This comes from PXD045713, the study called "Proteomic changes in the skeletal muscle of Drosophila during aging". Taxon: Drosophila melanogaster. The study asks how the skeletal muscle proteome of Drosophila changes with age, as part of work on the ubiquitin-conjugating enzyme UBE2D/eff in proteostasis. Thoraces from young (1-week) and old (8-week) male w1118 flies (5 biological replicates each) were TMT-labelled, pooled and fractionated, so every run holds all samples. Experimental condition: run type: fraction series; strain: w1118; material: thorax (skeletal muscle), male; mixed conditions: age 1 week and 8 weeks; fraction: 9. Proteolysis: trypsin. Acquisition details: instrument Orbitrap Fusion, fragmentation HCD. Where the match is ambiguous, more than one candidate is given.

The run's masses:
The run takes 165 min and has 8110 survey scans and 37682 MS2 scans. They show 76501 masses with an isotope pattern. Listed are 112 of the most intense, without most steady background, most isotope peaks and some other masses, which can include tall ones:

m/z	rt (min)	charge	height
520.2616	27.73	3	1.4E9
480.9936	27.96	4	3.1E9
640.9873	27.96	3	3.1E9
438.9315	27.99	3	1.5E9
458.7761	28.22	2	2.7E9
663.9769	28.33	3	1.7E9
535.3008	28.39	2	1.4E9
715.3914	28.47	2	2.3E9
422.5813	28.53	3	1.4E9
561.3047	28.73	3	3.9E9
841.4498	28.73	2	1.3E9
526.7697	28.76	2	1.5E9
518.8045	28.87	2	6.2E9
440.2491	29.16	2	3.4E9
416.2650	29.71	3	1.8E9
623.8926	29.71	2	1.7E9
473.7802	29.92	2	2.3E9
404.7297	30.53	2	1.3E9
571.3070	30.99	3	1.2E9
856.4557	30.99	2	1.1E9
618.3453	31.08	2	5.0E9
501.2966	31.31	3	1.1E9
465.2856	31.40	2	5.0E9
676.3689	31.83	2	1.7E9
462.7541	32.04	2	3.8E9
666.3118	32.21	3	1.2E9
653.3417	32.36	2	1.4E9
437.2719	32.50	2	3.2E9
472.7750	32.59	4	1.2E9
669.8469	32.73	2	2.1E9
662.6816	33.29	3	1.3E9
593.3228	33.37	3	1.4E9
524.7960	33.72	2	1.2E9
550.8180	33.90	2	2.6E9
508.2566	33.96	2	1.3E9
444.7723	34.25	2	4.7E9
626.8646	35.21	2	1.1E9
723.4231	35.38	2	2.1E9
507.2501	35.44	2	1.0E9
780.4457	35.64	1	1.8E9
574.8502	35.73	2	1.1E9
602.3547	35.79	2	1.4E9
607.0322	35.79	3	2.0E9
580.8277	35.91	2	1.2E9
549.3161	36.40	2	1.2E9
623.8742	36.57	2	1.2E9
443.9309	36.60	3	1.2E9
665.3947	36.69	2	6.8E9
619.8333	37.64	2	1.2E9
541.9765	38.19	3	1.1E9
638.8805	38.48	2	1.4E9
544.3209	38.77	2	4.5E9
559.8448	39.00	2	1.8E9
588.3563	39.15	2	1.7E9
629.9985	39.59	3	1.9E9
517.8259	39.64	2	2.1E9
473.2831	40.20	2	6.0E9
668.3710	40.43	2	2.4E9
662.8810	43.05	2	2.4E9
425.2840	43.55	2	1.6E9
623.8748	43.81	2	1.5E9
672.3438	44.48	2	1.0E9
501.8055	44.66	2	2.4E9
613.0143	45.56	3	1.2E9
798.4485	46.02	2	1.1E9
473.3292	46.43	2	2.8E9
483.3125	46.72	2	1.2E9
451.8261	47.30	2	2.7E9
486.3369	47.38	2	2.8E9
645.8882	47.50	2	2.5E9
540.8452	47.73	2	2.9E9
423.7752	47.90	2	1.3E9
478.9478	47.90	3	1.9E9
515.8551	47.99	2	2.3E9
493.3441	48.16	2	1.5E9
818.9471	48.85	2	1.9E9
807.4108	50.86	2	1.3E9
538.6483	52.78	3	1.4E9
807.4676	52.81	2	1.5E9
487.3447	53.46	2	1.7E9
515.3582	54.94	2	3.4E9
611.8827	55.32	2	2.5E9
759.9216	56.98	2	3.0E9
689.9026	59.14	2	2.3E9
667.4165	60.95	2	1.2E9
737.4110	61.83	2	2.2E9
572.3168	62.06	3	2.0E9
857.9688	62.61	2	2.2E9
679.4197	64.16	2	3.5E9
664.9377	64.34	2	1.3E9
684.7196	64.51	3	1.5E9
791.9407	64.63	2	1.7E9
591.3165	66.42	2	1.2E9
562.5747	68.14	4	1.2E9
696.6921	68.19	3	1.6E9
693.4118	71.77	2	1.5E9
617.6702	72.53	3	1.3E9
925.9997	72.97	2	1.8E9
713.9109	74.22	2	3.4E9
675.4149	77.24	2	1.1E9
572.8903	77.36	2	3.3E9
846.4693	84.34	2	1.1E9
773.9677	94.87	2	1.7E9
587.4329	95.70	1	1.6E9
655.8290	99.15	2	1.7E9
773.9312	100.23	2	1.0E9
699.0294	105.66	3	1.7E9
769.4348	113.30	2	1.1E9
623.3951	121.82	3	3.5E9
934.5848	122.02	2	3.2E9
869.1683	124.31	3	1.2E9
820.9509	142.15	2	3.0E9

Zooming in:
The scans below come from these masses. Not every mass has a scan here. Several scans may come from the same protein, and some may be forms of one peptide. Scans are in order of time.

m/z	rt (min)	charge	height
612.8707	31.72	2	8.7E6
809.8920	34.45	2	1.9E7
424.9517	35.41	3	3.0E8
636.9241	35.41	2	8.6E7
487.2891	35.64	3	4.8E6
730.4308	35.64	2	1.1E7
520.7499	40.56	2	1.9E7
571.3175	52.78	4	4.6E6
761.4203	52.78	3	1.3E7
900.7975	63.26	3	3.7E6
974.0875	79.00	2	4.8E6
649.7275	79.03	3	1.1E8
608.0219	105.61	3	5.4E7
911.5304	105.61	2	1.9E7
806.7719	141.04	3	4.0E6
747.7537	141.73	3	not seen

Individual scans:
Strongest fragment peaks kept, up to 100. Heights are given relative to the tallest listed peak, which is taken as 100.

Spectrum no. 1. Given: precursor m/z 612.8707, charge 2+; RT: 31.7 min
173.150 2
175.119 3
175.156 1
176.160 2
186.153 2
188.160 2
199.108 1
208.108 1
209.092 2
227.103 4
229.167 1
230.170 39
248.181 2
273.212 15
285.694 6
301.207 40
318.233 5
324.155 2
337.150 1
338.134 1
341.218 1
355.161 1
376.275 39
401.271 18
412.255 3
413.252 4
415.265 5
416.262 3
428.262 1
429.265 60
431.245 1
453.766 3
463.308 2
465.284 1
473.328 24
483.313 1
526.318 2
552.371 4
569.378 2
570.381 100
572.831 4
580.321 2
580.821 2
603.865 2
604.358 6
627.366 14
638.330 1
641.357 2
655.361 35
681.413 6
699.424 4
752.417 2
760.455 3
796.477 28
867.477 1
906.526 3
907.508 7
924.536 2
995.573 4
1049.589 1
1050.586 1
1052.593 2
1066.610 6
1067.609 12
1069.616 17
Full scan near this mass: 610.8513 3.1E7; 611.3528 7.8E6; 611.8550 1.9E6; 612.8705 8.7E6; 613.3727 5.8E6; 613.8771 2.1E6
Peak annotations: 199.108 -> PE-CO internal; 209.092 -> PE-H2O internal; 227.103 -> PE internal; 230.170 -> tag ion; 273.212 -> a1; 301.207 -> b1; 324.155 -> PEP internal; 337.150 -> QPE-H2O internal; 355.161 -> QPE internal; 376.275 -> y1; 401.271 -> a2; 429.265 -> b2; 453.766 -> y6-H2O^2; 473.328 -> y2; 526.318 -> b3; 552.371 -> y3-H2O; 570.381 -> y3; 603.865 -> precursor-H2O^2; 604.358 -> precursor-NH3^2; 627.366 -> a4; 638.330 -> b4-NH3; 655.361 -> b4; 681.413 -> y4-H2O; 699.424 -> y4; 752.417 -> b5; 796.477 -> y5; 906.526 -> y6-H2O; 907.508 -> y6-NH3; 924.536 -> y6
Potential peptides:
  (tmt)-AQPEPPK(tmt) 99%
From: RE27477p (Dmel\CG13295, Q9VRT6)

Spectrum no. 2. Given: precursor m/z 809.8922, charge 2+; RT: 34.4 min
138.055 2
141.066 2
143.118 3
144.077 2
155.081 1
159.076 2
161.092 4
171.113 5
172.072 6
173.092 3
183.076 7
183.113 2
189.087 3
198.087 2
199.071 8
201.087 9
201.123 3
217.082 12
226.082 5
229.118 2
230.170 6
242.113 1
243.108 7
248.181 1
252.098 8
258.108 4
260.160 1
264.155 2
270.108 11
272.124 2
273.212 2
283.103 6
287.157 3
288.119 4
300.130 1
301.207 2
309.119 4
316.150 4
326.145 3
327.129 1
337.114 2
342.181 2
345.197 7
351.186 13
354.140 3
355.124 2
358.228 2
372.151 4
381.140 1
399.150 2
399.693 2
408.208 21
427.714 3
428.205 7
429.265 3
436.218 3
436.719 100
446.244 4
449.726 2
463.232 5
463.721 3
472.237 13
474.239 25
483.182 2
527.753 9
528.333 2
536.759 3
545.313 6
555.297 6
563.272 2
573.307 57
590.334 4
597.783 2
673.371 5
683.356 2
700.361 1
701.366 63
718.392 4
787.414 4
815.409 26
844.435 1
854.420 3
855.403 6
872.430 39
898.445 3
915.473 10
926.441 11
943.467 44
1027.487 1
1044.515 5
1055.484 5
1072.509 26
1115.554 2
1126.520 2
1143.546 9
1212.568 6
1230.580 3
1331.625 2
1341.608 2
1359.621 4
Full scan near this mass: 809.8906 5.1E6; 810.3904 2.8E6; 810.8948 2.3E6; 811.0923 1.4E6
Peak annotations: 141.066 -> AS-H2O internal; 143.118 -> VA-CO internal; 144.077 -> NG-CO internal; 159.076 -> AS internal; 161.092 -> y2; 171.113 -> VA internal; 172.072 -> NG internal; 173.092 -> AE-CO internal; 183.076 -> AE-H2O internal; 189.087 -> SE-CO internal; 199.071 -> SE-H2O internal; 201.087 -> AE internal; 201.123 -> EV-CO internal; 217.082 -> SE internal; 229.118 -> EV internal; 230.170 -> tag ion; 243.108 -> QN internal; 258.108 -> GAE internal; 260.160 -> y3; 270.108 -> EAS-H2O internal; 272.124 -> AEA internal; 288.119 -> EAS internal; 300.130 -> QNG internal; 316.150 -> SEV internal; 345.197 -> b1; 372.151 -> NGAE internal; 446.244 -> a2; 474.239 -> b2; 545.313 -> a3; 555.297 -> b3-H2O; 573.307 -> b3; 673.371 -> a4; 683.356 -> b4-H2O; 701.366 -> b4; 787.414 -> a5; 815.409 -> b5; 844.435 -> a6; 854.420 -> b6-H2O; 855.403 -> b6-NH3; 872.430 -> b6; 915.473 -> a7; 926.441 -> b7-NH3; 943.467 -> b7; 1044.515 -> a8; 1055.484 -> b8-NH3; 1072.509 -> b8; 1115.554 -> a9; 1126.520 -> b9-NH3; 1143.546 -> b9; 1212.568 -> b10-H2O; 1230.580 -> b10; 1331.625 -> a11; 1341.608 -> b11-H2O; 1359.621 -> b11
Potential peptides:
  (tmt)-DEVQNGAEASEVAA 99%
From: Anon1A4 (Df31, O16043)

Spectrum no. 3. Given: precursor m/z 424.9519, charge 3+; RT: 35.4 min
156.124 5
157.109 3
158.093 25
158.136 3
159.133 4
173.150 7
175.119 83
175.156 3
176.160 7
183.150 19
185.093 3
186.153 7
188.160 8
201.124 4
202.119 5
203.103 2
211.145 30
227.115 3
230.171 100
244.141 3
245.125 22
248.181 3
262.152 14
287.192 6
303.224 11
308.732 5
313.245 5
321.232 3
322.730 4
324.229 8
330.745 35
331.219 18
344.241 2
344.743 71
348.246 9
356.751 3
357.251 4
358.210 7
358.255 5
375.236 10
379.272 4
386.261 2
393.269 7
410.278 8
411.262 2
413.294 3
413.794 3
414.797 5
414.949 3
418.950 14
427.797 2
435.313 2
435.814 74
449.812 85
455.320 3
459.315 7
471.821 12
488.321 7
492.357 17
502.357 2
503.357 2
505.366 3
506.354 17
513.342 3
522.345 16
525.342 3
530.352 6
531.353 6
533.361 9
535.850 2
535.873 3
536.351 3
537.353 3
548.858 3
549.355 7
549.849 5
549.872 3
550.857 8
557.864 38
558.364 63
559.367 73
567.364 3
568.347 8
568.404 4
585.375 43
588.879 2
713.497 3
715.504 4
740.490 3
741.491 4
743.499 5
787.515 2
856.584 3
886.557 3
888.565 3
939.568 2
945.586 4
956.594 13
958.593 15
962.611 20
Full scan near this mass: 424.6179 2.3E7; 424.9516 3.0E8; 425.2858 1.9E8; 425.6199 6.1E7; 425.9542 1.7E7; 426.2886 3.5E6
Peak annotations: 157.109 -> y1-H2O; 158.093 -> y1-NH3; 175.119 -> y1; 230.171 -> tag ion; 244.141 -> y2-H2O; 245.125 -> y2-NH3; 262.152 -> y2; 303.224 -> a1; 324.229 -> PLI internal; 331.219 -> b1; 344.743 -> b2^2; 358.210 -> y3-NH3; 375.236 -> y3; 393.269 -> b3^2; 411.262 -> PLIS internal; 418.950 -> precursor-H2O^3; 449.812 -> b4^2; 471.821 -> y6^2; 488.321 -> y4; 506.354 -> b5^2; 549.872 -> b6^2; 567.364 -> y5-H2O; 568.347 -> y5-NH3; 568.404 -> K(tmt)PL internal; 585.375 -> y5
Potential peptides:
  (tmt)-TK(tmt)PLISR 99%
From: Calcium-transporting ATPase (PMCA, Q59DP9)

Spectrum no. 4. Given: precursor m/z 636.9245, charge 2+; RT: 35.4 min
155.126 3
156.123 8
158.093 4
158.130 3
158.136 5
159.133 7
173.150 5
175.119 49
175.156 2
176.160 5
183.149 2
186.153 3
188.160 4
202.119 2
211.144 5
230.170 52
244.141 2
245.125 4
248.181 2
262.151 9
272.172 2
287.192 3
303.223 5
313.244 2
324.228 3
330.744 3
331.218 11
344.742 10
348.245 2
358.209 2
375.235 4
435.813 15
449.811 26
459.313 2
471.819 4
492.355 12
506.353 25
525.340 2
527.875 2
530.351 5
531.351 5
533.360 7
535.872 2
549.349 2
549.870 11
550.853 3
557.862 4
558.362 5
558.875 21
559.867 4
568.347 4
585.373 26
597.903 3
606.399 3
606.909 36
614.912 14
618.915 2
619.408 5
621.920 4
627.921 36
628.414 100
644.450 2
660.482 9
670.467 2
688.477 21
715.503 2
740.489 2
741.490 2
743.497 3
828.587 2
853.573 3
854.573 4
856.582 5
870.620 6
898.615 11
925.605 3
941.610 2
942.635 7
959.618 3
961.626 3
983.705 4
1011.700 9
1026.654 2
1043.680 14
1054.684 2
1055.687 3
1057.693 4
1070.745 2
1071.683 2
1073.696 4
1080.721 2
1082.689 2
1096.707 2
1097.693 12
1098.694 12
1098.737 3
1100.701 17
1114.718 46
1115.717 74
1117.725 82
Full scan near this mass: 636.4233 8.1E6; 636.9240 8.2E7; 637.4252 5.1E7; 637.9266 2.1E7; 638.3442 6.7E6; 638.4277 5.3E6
The same neutral mass as scan 3, at another charge and at about the same time. Shared peaks include that scan's b4^2, b5^2, b6^2, y1, y2, y3, y5 and y6^2.
Peak annotations: 158.093 -> y1-NH3; 175.119 -> y1; 230.170 -> tag ion; 244.141 -> y2-H2O; 245.125 -> y2-NH3; 262.151 -> y2; 303.223 -> a1; 324.228 -> PLI internal; 331.218 -> b1; 358.209 -> y3-NH3; 375.235 -> y3; 449.811 -> b4^2; 471.819 -> y6^2; 506.353 -> b5^2; 549.870 -> b6^2; 568.347 -> y5-NH3; 585.373 -> y5; 627.921 -> precursor-H2O^2; 628.414 -> precursor-NH3^2; 660.482 -> a2; 670.467 -> b2-H2O; 688.477 -> b2; 870.620 -> a4; 898.615 -> b4; 925.605 -> y6-NH3; 942.635 -> y6; 983.705 -> a5; 1011.700 -> b5; 1080.721 -> b6-H2O; 1098.737 -> b6
Potential peptides:
  (tmt)-TK(tmt)PLISR 98%
From: Calcium-transporting ATPase (PMCA, Q59DP9)

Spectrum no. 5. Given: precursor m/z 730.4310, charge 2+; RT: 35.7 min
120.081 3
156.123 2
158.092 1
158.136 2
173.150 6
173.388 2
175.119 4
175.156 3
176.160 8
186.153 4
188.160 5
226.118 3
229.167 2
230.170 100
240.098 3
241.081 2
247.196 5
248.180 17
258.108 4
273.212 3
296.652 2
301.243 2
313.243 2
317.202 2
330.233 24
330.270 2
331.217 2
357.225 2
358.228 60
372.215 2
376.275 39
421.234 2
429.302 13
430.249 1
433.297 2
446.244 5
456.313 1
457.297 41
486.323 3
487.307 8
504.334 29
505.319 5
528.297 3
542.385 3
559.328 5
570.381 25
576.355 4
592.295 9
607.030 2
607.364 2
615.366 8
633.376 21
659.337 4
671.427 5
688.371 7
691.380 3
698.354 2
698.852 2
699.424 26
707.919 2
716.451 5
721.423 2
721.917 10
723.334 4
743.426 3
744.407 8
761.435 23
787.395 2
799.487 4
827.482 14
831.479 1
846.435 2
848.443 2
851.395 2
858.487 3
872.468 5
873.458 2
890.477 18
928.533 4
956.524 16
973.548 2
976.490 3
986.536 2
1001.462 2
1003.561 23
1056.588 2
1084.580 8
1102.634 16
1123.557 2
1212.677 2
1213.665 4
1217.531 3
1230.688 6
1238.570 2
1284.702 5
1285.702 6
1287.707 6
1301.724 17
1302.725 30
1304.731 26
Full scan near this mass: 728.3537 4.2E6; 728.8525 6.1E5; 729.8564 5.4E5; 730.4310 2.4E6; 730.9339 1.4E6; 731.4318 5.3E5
Peak annotations: 230.170 -> tag ion; 240.098 -> EQ-H2O internal; 258.108 -> EQ internal; 330.233 -> a1; 358.228 -> b1; 372.215 -> y4-H2O^2; 376.275 -> y1; 429.302 -> a2; 457.297 -> b2; 486.323 -> y2-H2O; 487.307 -> y2-NH3; 504.334 -> y2; 542.385 -> a3; 570.381 -> b3; 615.366 -> y3-H2O; 633.376 -> y3; 671.427 -> a4; 699.424 -> b4; 721.423 -> precursor-H2O^2; 721.917 -> precursor-NH3^2; 743.426 -> y4-H2O; 744.407 -> y4-NH3; 761.435 -> y4; 799.487 -> a5; 827.482 -> b5; 872.468 -> y5-H2O; 873.458 -> y5-NH3; 890.477 -> y5; 928.533 -> a6; 956.524 -> b6; 986.536 -> y6-NH3; 1003.561 -> y6; 1056.588 -> a7; 1084.580 -> b7; 1102.634 -> y7
Potential peptides:
  (tmt)-QVLEQEQK(tmt) 99%
From: LD30467p (M1BP, Q9VHM3)

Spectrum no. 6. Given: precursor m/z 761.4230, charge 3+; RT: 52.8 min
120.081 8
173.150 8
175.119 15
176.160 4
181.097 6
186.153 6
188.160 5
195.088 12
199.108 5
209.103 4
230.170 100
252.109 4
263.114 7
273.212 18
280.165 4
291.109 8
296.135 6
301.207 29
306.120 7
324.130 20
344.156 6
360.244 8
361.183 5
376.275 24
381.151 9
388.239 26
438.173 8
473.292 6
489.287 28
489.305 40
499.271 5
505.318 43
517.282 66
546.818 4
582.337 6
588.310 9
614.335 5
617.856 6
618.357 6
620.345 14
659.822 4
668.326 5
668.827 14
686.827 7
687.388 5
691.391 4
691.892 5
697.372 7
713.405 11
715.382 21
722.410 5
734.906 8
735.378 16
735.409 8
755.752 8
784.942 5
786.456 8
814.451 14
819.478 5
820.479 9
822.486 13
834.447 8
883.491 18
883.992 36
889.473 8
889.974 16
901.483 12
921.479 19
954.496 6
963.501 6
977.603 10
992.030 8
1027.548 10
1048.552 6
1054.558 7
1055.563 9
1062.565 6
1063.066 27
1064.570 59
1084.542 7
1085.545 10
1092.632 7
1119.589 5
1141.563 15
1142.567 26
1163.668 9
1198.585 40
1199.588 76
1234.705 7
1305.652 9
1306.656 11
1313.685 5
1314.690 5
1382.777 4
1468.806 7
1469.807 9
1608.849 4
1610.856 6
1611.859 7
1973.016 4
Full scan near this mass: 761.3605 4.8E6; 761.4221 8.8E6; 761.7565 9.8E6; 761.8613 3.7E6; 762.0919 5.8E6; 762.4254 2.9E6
Peak annotations: 120.081 -> imm(F); 230.170 -> tag ion; 273.212 -> a1; 301.207 -> b1; 360.244 -> a2; 376.275 -> y1; 388.239 -> b2; 489.287 -> a3; 489.305 -> y4^2; 499.271 -> b3-H2O; 505.318 -> y2; 517.282 -> b3; 546.818 -> y5^2; 582.337 -> y6^2; 614.335 -> b4; 617.856 -> y7^2; 618.357 -> y7^2 M+1; 620.345 -> y3; 687.388 -> a5; 691.391 -> y8^2; 691.892 -> y8^2 M+1; 697.372 -> b5-H2O; 715.382 -> b5; 734.906 -> y9^2; 735.409 -> y9^2 M+1; 755.752 -> precursor-NH3^3; 786.456 -> a6; 814.451 -> b6; 883.491 -> y12^2; 883.992 -> y12^2 M+1; 889.473 -> b13^2; 889.974 -> b13^2 M+1; 901.483 -> b7; 977.603 -> y4; 1048.552 -> b8; 1092.632 -> y5; 1119.589 -> b9; 1163.668 -> y6; 1234.705 -> y7; 1305.652 -> b11; 1306.656 -> b11 M+1; 1468.806 -> y9; 1469.807 -> y9 M+1
Potential peptides:
  (tmt)-ASEPTVSFAADK(tmt)DEK(tmt) 99%
From: Anon1A4 (Df31, O16043)

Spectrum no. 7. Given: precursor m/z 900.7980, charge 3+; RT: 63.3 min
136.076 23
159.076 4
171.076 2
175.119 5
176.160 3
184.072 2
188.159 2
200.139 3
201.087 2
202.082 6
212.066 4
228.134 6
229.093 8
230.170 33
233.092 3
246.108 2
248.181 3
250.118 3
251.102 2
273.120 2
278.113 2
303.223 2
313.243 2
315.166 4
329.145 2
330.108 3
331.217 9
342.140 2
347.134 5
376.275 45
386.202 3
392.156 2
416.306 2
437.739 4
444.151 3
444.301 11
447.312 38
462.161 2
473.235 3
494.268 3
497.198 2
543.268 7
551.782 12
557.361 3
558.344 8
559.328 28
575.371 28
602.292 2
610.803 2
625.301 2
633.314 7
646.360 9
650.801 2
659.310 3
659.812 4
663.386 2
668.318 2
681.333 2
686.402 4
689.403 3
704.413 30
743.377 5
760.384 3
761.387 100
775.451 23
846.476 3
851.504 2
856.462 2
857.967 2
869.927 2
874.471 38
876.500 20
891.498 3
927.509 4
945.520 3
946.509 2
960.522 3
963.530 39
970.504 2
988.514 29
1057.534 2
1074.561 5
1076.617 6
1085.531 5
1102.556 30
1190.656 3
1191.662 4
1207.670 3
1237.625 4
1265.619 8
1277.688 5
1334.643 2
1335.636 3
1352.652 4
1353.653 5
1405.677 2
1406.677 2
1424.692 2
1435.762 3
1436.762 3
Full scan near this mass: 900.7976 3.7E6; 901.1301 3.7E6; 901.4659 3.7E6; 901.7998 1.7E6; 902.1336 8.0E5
Peak annotations: 136.076 -> imm(Y); 159.076 -> SA internal; 184.072 -> SN-H2O internal; 200.139 -> IN-CO internal; 201.087 -> AE internal; 202.082 -> SN internal; 228.134 -> IN internal; 229.093 -> NN internal; 230.170 -> tag ion; 233.092 -> YS-H2O internal; 246.108 -> SAS internal; 250.118 -> NY-CO internal; 251.102 -> YS internal; 273.120 -> ASN internal; 278.113 -> NY internal; 303.223 -> a1; 315.166 -> SNL internal; 329.145 -> AEQ internal; 331.217 -> b1; 376.275 -> y1; 386.202 -> ASNL internal; 392.156 -> NNY internal; 416.306 -> a2; 444.301 -> b2; 447.312 -> y2; 557.361 -> y3-H2O; 558.344 -> y3-NH3; 559.328 -> b3; 575.371 -> y3; 646.360 -> b4; 686.402 -> y4-H2O; 704.413 -> y4; 743.377 -> b5-H2O; 761.387 -> b5; 775.451 -> y5; 846.476 -> a6; 856.462 -> b6-H2O; 874.471 -> b6; 876.500 -> y6; 945.520 -> y7-H2O; 946.509 -> y7-NH3; 960.522 -> a7; 963.530 -> y7; 970.504 -> y16^2; 988.514 -> b7; 1074.561 -> a8; 1076.617 -> y8; 1085.531 -> b8-NH3; 1102.556 -> b8; 1190.656 -> y9; 1191.662 -> y9 M+1; 1237.625 -> a9; 1265.619 -> b9; 1277.688 -> y10; 1334.643 -> b10-H2O; 1335.636 -> b10-NH3; 1352.652 -> b10; 1353.653 -> b10 M+1; 1405.677 -> b11-H2O; 1406.677 -> b11-H2O M+1; 1435.762 -> y12; 1436.762 -> y12 M+1
Potential peptides:
  (tmt)-TIDSDINNYSASNLSTAEQAK(tmt) 99%
From: E3 ubiquitin-protein ligase hyd (hyd, P51592)

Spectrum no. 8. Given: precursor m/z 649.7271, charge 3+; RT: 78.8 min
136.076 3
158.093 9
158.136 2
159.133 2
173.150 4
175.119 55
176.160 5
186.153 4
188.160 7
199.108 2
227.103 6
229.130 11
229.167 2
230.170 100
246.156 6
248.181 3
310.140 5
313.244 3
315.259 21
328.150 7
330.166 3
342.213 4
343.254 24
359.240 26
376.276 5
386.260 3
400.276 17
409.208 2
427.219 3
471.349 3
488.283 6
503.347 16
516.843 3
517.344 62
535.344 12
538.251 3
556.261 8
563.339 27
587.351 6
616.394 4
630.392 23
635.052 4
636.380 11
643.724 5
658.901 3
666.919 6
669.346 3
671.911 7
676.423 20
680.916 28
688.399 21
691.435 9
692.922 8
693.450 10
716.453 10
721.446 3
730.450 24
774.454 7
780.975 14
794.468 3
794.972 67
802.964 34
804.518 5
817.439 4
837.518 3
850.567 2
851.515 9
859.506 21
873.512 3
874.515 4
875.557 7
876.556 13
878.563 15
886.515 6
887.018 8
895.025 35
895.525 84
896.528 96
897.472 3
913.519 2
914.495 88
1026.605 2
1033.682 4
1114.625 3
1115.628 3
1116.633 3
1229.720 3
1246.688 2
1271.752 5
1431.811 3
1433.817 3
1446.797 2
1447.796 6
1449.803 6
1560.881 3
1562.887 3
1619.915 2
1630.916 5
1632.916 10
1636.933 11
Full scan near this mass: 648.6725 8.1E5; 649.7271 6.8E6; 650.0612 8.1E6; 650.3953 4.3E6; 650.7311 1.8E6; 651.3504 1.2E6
Peak annotations: 136.076 -> imm(Y); 158.093 -> y1-NH3; 175.119 -> y1; 199.108 -> PE-CO internal; 227.103 -> PE internal; 229.130 -> y2-NH3; 230.170 -> tag ion; 246.156 -> y2; 310.140 -> PET-H2O internal; 315.259 -> a1; 328.150 -> PET internal; 330.166 -> ETV internal; 342.213 -> y3-NH3; 343.254 -> b1; 359.240 -> y3; 400.276 -> b2; 427.219 -> PETV internal; 471.349 -> LK(tmt) internal; 488.283 -> y4; 517.344 -> b5^2; 535.344 -> a3; 556.261 -> PETVE internal; 563.339 -> b3; 587.351 -> y5; 630.392 -> b7^2; 636.380 -> y9^2; 643.724 -> precursor-H2O^3; 669.346 -> PETVEI internal; 671.911 -> b8-H2O^2; 676.423 -> b4; 680.916 -> b8^2; 688.399 -> y6; 691.435 -> GYLK(tmt) internal; 692.922 -> y10^2; 721.446 -> b9-H2O^2; 730.450 -> b9^2; 774.454 -> y11^2; 794.972 -> b10^2; 802.964 -> y12^2; 817.439 -> y7; 851.515 -> b11^2; 897.472 -> y8-NH3; 914.495 -> y8; 1033.682 -> b5; 1271.752 -> y9
Potential peptides:
  (tmt)-LGYLK(tmt)PETVEIAR 99%
From: MIP26555p1 (Dmel\CG5958, Q9VM12)

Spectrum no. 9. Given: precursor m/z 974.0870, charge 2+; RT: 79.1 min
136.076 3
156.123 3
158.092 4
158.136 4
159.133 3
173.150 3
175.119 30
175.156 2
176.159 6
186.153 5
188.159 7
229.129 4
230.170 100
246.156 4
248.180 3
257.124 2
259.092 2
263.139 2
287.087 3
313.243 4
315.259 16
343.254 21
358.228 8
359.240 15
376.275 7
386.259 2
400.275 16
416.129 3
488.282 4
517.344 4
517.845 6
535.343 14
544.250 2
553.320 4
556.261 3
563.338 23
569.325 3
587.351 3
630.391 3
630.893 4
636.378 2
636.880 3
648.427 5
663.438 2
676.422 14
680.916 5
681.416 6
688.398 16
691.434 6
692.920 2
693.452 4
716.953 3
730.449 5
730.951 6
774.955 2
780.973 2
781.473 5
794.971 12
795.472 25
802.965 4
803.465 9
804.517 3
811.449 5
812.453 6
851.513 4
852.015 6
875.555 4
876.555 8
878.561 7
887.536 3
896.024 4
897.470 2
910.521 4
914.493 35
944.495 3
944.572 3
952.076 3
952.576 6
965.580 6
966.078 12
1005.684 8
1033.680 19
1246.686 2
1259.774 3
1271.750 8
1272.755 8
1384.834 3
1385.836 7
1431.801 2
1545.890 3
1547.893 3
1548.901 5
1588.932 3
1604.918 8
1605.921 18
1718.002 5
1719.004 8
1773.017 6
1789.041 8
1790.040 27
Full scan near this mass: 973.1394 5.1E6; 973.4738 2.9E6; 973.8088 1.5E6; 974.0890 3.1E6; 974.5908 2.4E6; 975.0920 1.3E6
The same neutral mass as scan 8, in a different charge state and at about the same time. Shared peaks include scan 8's y4, y5, y6, y8, y9, y9^2, y10^2 and y12^2.
Peak annotations: 136.076 -> imm(Y); 158.092 -> y1-NH3; 175.119 -> y1; 229.129 -> y2-NH3; 230.170 -> tag ion; 246.156 -> y2; 315.259 -> a1; 343.254 -> b1; 359.240 -> y3; 400.275 -> b2; 488.282 -> y4; 535.343 -> a3; 556.261 -> PETVE internal; 563.338 -> b3; 587.351 -> y5; 630.391 -> b7^2; 630.893 -> b7^2 M+1; 636.378 -> y9^2; 636.880 -> y9^2 M+1; 648.427 -> a4; 676.422 -> b4; 680.916 -> b8^2; 681.416 -> b8^2 M+1; 688.398 -> y6; 691.434 -> GYLK(tmt) internal; 692.920 -> y10^2; 730.449 -> b9^2; 730.951 -> b9^2 M+1; 794.971 -> b10^2; 802.965 -> y12^2; 851.513 -> b11^2; 852.015 -> b11^2 M+1; 897.470 -> y8-NH3; 914.493 -> y8; 965.580 -> precursor-NH3^2; 966.078 -> precursor-NH3^2 M+1; 1005.684 -> a5; 1033.680 -> b5; 1259.774 -> b7; 1271.750 -> y9; 1272.755 -> y9 M+1; 1384.834 -> y10; 1547.893 -> y11; 1548.901 -> y11 M+1; 1588.932 -> b10; 1604.918 -> y12
Potential peptides:
  (tmt)-LGYLK(tmt)PETVEIAR 99%
From: MIP26555p1 (Dmel\CG5958, Q9VM12)

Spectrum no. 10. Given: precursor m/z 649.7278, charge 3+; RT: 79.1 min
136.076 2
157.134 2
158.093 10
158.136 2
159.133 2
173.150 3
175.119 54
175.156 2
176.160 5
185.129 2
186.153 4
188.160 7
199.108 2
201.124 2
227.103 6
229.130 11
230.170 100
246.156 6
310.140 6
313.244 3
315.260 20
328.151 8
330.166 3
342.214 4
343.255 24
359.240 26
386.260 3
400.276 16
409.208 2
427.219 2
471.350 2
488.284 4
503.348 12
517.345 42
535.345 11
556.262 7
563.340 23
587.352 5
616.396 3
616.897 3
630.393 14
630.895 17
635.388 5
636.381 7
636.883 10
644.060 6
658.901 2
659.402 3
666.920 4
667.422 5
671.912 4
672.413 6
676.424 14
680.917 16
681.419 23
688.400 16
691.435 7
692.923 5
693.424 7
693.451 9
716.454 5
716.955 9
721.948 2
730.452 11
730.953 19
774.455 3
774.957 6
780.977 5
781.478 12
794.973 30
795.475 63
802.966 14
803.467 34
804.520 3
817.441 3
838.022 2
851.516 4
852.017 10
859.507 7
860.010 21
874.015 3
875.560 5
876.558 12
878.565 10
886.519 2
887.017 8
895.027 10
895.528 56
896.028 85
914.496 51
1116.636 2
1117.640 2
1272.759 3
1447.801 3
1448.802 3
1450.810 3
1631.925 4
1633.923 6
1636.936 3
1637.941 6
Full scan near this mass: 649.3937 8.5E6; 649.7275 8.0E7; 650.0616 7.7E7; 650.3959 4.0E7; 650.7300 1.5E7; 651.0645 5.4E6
The same precursor as scan 8 and at about the same time. Recurring here: scan 8's y5, y6, y7, y8, y9^2, y10^2, y11^2 and y12^2.
Peak annotations: 136.076 -> imm(Y); 157.134 -> IA-CO internal; 158.093 -> y1-NH3; 175.119 -> y1; 185.129 -> IA internal; 199.108 -> PE-CO internal; 201.124 -> TV internal; 227.103 -> PE internal; 229.130 -> y2-NH3; 230.170 -> tag ion; 246.156 -> y2; 310.140 -> PET-H2O internal; 315.260 -> a1; 328.151 -> PET internal; 330.166 -> ETV internal; 342.214 -> y3-NH3; 343.255 -> b1; 359.240 -> y3; 400.276 -> b2; 427.219 -> PETV internal; 471.350 -> LK(tmt) internal; 488.284 -> y4; 517.345 -> b5^2; 535.345 -> a3; 556.262 -> PETVE internal; 563.340 -> b3; 587.352 -> y5; 630.393 -> b7^2; 630.895 -> b7^2 M+1; 636.381 -> y9^2; 636.883 -> y9^2 M+1; 671.912 -> b8-H2O^2; 672.413 -> b8-H2O^2 M+1; 676.424 -> b4; 680.917 -> b8^2; 681.419 -> b8^2 M+1; 688.400 -> y6; 691.435 -> GYLK(tmt) internal; 692.923 -> y10^2; 693.424 -> y10^2 M+1; 730.452 -> b9^2; 730.953 -> b9^2 M+1; 774.455 -> y11^2; 794.973 -> b10^2; 802.966 -> y12^2; 817.441 -> y7; 851.516 -> b11^2; 914.496 -> y8
Potential peptides:
  (tmt)-LGYLK(tmt)PETVEIAR 99%
From: MIP26555p1 (Dmel\CG5958, Q9VM12)

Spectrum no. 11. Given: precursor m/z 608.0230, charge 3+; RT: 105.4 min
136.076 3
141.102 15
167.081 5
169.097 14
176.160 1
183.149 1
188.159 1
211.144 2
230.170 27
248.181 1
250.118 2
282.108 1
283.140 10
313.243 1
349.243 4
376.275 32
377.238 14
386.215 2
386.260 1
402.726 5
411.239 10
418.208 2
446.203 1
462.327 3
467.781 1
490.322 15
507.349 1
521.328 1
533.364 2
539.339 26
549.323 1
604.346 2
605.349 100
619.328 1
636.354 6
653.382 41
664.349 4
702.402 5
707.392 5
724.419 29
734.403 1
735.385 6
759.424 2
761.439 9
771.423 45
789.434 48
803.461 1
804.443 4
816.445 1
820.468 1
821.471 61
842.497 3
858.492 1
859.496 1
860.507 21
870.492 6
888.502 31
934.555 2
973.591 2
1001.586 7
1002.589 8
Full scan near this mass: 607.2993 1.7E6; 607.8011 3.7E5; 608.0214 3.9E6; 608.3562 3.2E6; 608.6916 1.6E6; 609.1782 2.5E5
Peak annotations: 136.076 -> imm(Y); 141.102 -> PA-CO internal; 169.097 -> PA internal; 183.149 -> LP-CO internal; 211.144 -> LP internal; 230.170 -> tag ion; 283.140 -> PAN internal; 349.243 -> a1; 376.275 -> y1; 377.238 -> b1; 402.726 -> y5-NH3^2; 411.239 -> y5^2; 446.203 -> PANY internal; 462.327 -> a2; 467.781 -> y6^2; 490.322 -> b2; 521.328 -> y2-H2O; 539.339 -> y2; 605.349 -> b3; 636.354 -> y3-NH3; 653.382 -> y3; 702.402 -> b4; 707.392 -> y4-NH3; 724.419 -> y4; 761.439 -> a5; 771.423 -> b5-H2O; 789.434 -> b5; 804.443 -> y5-NH3; 821.471 -> y5; 860.507 -> a6; 870.492 -> b6-H2O; 888.502 -> b6; 934.555 -> y6; 973.591 -> a7; 1001.586 -> b7; 1002.589 -> b7 M+1
Potential peptides:
  (tmt)-FLDPSVLPANYK(tmt) 99%
From: MIP26555p1 (Dmel\CG5958, Q9VM12)

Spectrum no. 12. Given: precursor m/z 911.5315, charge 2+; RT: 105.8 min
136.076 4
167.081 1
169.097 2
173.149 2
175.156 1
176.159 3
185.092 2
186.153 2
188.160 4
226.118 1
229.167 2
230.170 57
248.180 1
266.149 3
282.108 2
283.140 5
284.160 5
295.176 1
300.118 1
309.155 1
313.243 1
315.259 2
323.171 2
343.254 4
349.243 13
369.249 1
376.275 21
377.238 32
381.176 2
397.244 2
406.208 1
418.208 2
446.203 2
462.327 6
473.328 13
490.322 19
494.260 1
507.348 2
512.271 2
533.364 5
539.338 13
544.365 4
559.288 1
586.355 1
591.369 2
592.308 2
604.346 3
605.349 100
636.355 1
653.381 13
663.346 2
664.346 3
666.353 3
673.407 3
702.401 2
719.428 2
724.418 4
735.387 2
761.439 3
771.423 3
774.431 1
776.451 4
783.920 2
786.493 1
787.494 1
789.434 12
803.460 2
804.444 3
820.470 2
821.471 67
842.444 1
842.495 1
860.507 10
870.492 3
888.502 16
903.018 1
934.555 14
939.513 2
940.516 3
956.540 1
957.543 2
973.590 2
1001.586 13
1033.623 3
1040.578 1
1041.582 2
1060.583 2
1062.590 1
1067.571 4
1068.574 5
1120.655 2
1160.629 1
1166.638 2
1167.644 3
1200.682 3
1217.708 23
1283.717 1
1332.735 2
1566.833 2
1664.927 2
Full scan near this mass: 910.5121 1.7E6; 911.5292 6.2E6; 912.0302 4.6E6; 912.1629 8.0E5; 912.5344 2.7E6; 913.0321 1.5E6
Same neutral mass as scan 11, at another charge and at about the same time. Recurring here: that scan's b6, b7, y1, y2, y3, y4, y5 and y6.
Peak annotations: 136.076 -> imm(Y); 167.081 -> PS-H2O internal; 169.097 -> PA internal; 185.092 -> PS internal; 230.170 -> tag ion; 266.149 -> PSV-H2O internal; 282.108 -> DPS-H2O internal; 283.140 -> PAN internal; 284.160 -> PSV internal; 300.118 -> DPS internal; 349.243 -> a1; 376.275 -> y1; 377.238 -> b1; 397.244 -> PSVL internal; 446.203 -> PANY internal; 462.327 -> a2; 490.322 -> b2; 539.338 -> y2; 605.349 -> b3; 636.355 -> y3-NH3; 653.381 -> y3; 702.401 -> b4; 724.418 -> y4; 761.439 -> a5; 771.423 -> b5-H2O; 789.434 -> b5; 804.444 -> y5-NH3; 821.471 -> y5; 860.507 -> a6; 870.492 -> b6-H2O; 888.502 -> b6; 903.018 -> precursor-NH3^2; 934.555 -> y6; 973.590 -> a7; 1001.586 -> b7; 1033.623 -> y7; 1120.655 -> y8; 1200.682 -> y9-NH3; 1217.708 -> y9; 1283.717 -> b10; 1332.735 -> y10
Potential peptides:
  (tmt)-FLDPSVLPANYK(tmt) 99%
From: MIP26555p1 (Dmel\CG5958, Q9VM12)

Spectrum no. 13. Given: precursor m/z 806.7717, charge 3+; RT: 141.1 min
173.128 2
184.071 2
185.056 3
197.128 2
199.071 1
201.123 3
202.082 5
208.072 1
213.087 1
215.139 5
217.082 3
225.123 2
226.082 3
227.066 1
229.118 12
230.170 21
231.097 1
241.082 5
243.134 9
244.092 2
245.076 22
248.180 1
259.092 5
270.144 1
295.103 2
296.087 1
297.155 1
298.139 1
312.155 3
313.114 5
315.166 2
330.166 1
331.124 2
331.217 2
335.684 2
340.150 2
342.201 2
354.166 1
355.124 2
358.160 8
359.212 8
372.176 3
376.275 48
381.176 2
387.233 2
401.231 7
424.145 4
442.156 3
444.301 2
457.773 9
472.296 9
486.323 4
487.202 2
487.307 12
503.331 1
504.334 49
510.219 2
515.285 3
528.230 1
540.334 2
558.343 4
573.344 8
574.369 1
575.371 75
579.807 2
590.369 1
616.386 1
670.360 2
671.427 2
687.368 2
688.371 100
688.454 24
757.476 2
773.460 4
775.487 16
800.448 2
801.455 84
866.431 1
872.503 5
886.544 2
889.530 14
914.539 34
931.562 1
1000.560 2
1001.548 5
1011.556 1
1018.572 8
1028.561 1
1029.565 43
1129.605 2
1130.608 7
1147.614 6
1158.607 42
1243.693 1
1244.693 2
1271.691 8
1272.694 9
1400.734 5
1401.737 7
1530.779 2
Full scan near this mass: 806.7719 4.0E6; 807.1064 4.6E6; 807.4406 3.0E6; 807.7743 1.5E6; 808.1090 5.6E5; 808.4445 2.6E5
Peak annotations: 173.128 -> SL-CO internal; 184.071 -> NS-H2O internal; 197.128 -> LT-H2O internal; 199.071 -> TD-H2O internal; 201.123 -> SL internal; 202.082 -> NS internal; 215.139 -> LT internal; 217.082 -> TD internal; 225.123 -> EL-H2O internal; 226.082 -> EN-H2O internal; 227.066 -> DE-H2O internal; 229.118 -> DI internal; 230.170 -> tag ion; 231.097 -> EE-CO internal; 241.082 -> EE-H2O internal; 243.134 -> EL internal; 244.092 -> EN internal; 245.076 -> DE internal; 259.092 -> EE internal; 297.155 -> NSL-H2O internal; 312.155 -> LTD-H2O internal; 313.114 -> ENS-H2O internal; 315.166 -> NSL internal; 330.166 -> LTD internal; 331.124 -> ENS internal; 331.217 -> a1; 340.150 -> IDE-H2O internal; 342.201 -> DII internal; 354.166 -> ELE-H2O internal; 358.160 -> IDE internal; 359.212 -> b1; 372.176 -> ELE internal; 376.275 -> y1; 444.301 -> a2; 472.296 -> b2; 486.323 -> y2-H2O; 487.202 -> DELE internal; 487.307 -> y2-NH3; 504.334 -> y2; 558.343 -> y3-NH3; 573.344 -> b3; 575.371 -> y3; 670.360 -> b4-H2O; 671.427 -> y4-NH3; 687.368 -> y16^3; 688.371 -> b4; 688.454 -> y4; 757.476 -> y5-H2O; 773.460 -> a5; 775.487 -> y5; 801.455 -> b5; 872.503 -> y6-NH3; 886.544 -> a6; 889.530 -> y6; 914.539 -> b6; 1000.560 -> y7-H2O; 1001.548 -> y7-NH3; 1011.556 -> b7-H2O; 1018.572 -> y7; 1029.565 -> b7; 1129.605 -> y8-H2O; 1130.608 -> a8; 1147.614 -> y8; 1158.607 -> b8; 1243.693 -> a9; 1244.693 -> a9 M+1; 1271.691 -> b9; 1272.694 -> b9 M+1; 1400.734 -> b10; 1401.737 -> b10 M+1
Potential peptides:
  (tmt)-ELTDIIDELEENSLAQK(tmt) 99%
From: Protein hugin (Hug, Q9VG55)

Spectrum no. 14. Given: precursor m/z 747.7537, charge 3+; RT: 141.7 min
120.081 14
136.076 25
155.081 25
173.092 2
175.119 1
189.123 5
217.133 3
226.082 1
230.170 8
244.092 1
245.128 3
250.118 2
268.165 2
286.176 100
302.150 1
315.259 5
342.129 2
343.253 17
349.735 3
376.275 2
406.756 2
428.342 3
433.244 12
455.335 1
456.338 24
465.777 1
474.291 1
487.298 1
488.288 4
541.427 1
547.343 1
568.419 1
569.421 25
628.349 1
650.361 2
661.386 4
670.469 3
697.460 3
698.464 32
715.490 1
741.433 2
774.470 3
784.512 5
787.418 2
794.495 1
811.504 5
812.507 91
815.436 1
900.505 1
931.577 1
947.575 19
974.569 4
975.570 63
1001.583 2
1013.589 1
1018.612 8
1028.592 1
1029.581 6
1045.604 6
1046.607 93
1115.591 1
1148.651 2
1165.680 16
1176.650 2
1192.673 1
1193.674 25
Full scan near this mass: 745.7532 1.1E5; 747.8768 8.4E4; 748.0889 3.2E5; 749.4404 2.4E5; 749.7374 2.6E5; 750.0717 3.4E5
Peak annotations: 120.081 -> imm(F); 136.076 -> imm(Y); 175.119 -> y1; 230.170 -> tag ion; 315.259 -> a1; 343.253 -> b1; 487.298 -> y4; 547.343 -> b3; 650.361 -> y5; 661.386 -> b4; 774.470 -> b5; 787.418 -> y6; 900.505 -> y7; 1013.589 -> y8; 1115.591 -> b8
Potential peptides:
  (tmt)-IGFNIPDELLLHYLAQR 90%
From: AT01075p (CG13923, Q9W081)

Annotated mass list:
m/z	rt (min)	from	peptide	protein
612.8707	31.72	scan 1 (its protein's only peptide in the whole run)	(tmt)-AQPEPPK(tmt)	RE27477p (Q9VRT6) (rests on one peptide)
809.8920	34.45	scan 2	(tmt)-DEVQNGAEASEVAA	Df31
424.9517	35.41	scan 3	(tmt)-TK(tmt)PLISR	PMCA
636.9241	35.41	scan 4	(tmt)-TK(tmt)PLISR	PMCA
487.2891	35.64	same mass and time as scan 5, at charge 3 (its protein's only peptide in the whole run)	(tmt)-QVLEQEQK(tmt)	M1BP (rests on one peptide)
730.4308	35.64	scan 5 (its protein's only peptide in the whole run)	(tmt)-QVLEQEQK(tmt)	M1BP (rests on one peptide)
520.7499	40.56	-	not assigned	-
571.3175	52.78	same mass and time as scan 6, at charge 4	(tmt)-ASEPTVSFAADK(tmt)DEK(tmt)	Df31
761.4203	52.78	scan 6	(tmt)-ASEPTVSFAADK(tmt)DEK(tmt)	Df31
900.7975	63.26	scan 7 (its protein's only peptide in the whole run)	(tmt)-TIDSDINNYSASNLSTAEQAK(tmt)	hyd (rests on one peptide)
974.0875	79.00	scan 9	(tmt)-LGYLK(tmt)PETVEIAR	MIP26555p1 (Q9VM12)
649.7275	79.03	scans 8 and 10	(tmt)-LGYLK(tmt)PETVEIAR	MIP26555p1 (Q9VM12)
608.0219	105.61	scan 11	(tmt)-FLDPSVLPANYK(tmt)	MIP26555p1 (Q9VM12)
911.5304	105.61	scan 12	(tmt)-FLDPSVLPANYK(tmt)	MIP26555p1 (Q9VM12)
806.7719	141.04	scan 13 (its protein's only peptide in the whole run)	(tmt)-ELTDIIDELEENSLAQK(tmt)	Hug (rests on one peptide)
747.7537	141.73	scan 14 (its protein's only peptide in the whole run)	(tmt)-IGFNIPDELLLHYLAQR	AT01075p (Q9W081) (rests on one peptide)

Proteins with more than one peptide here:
- Scans 2 and 6: 2 peptides of Anon1A4 (Df31, O16043). These scans cover residues 76-90 and 170-183 of its 183 residues.
- Scans 8, 9, 10, 11 and 12: 2 peptides of MIP26555p1 (Dmel\CG5958, Q9VM12). These scans cover residues 15-27 and 248-259 of its 294 residues.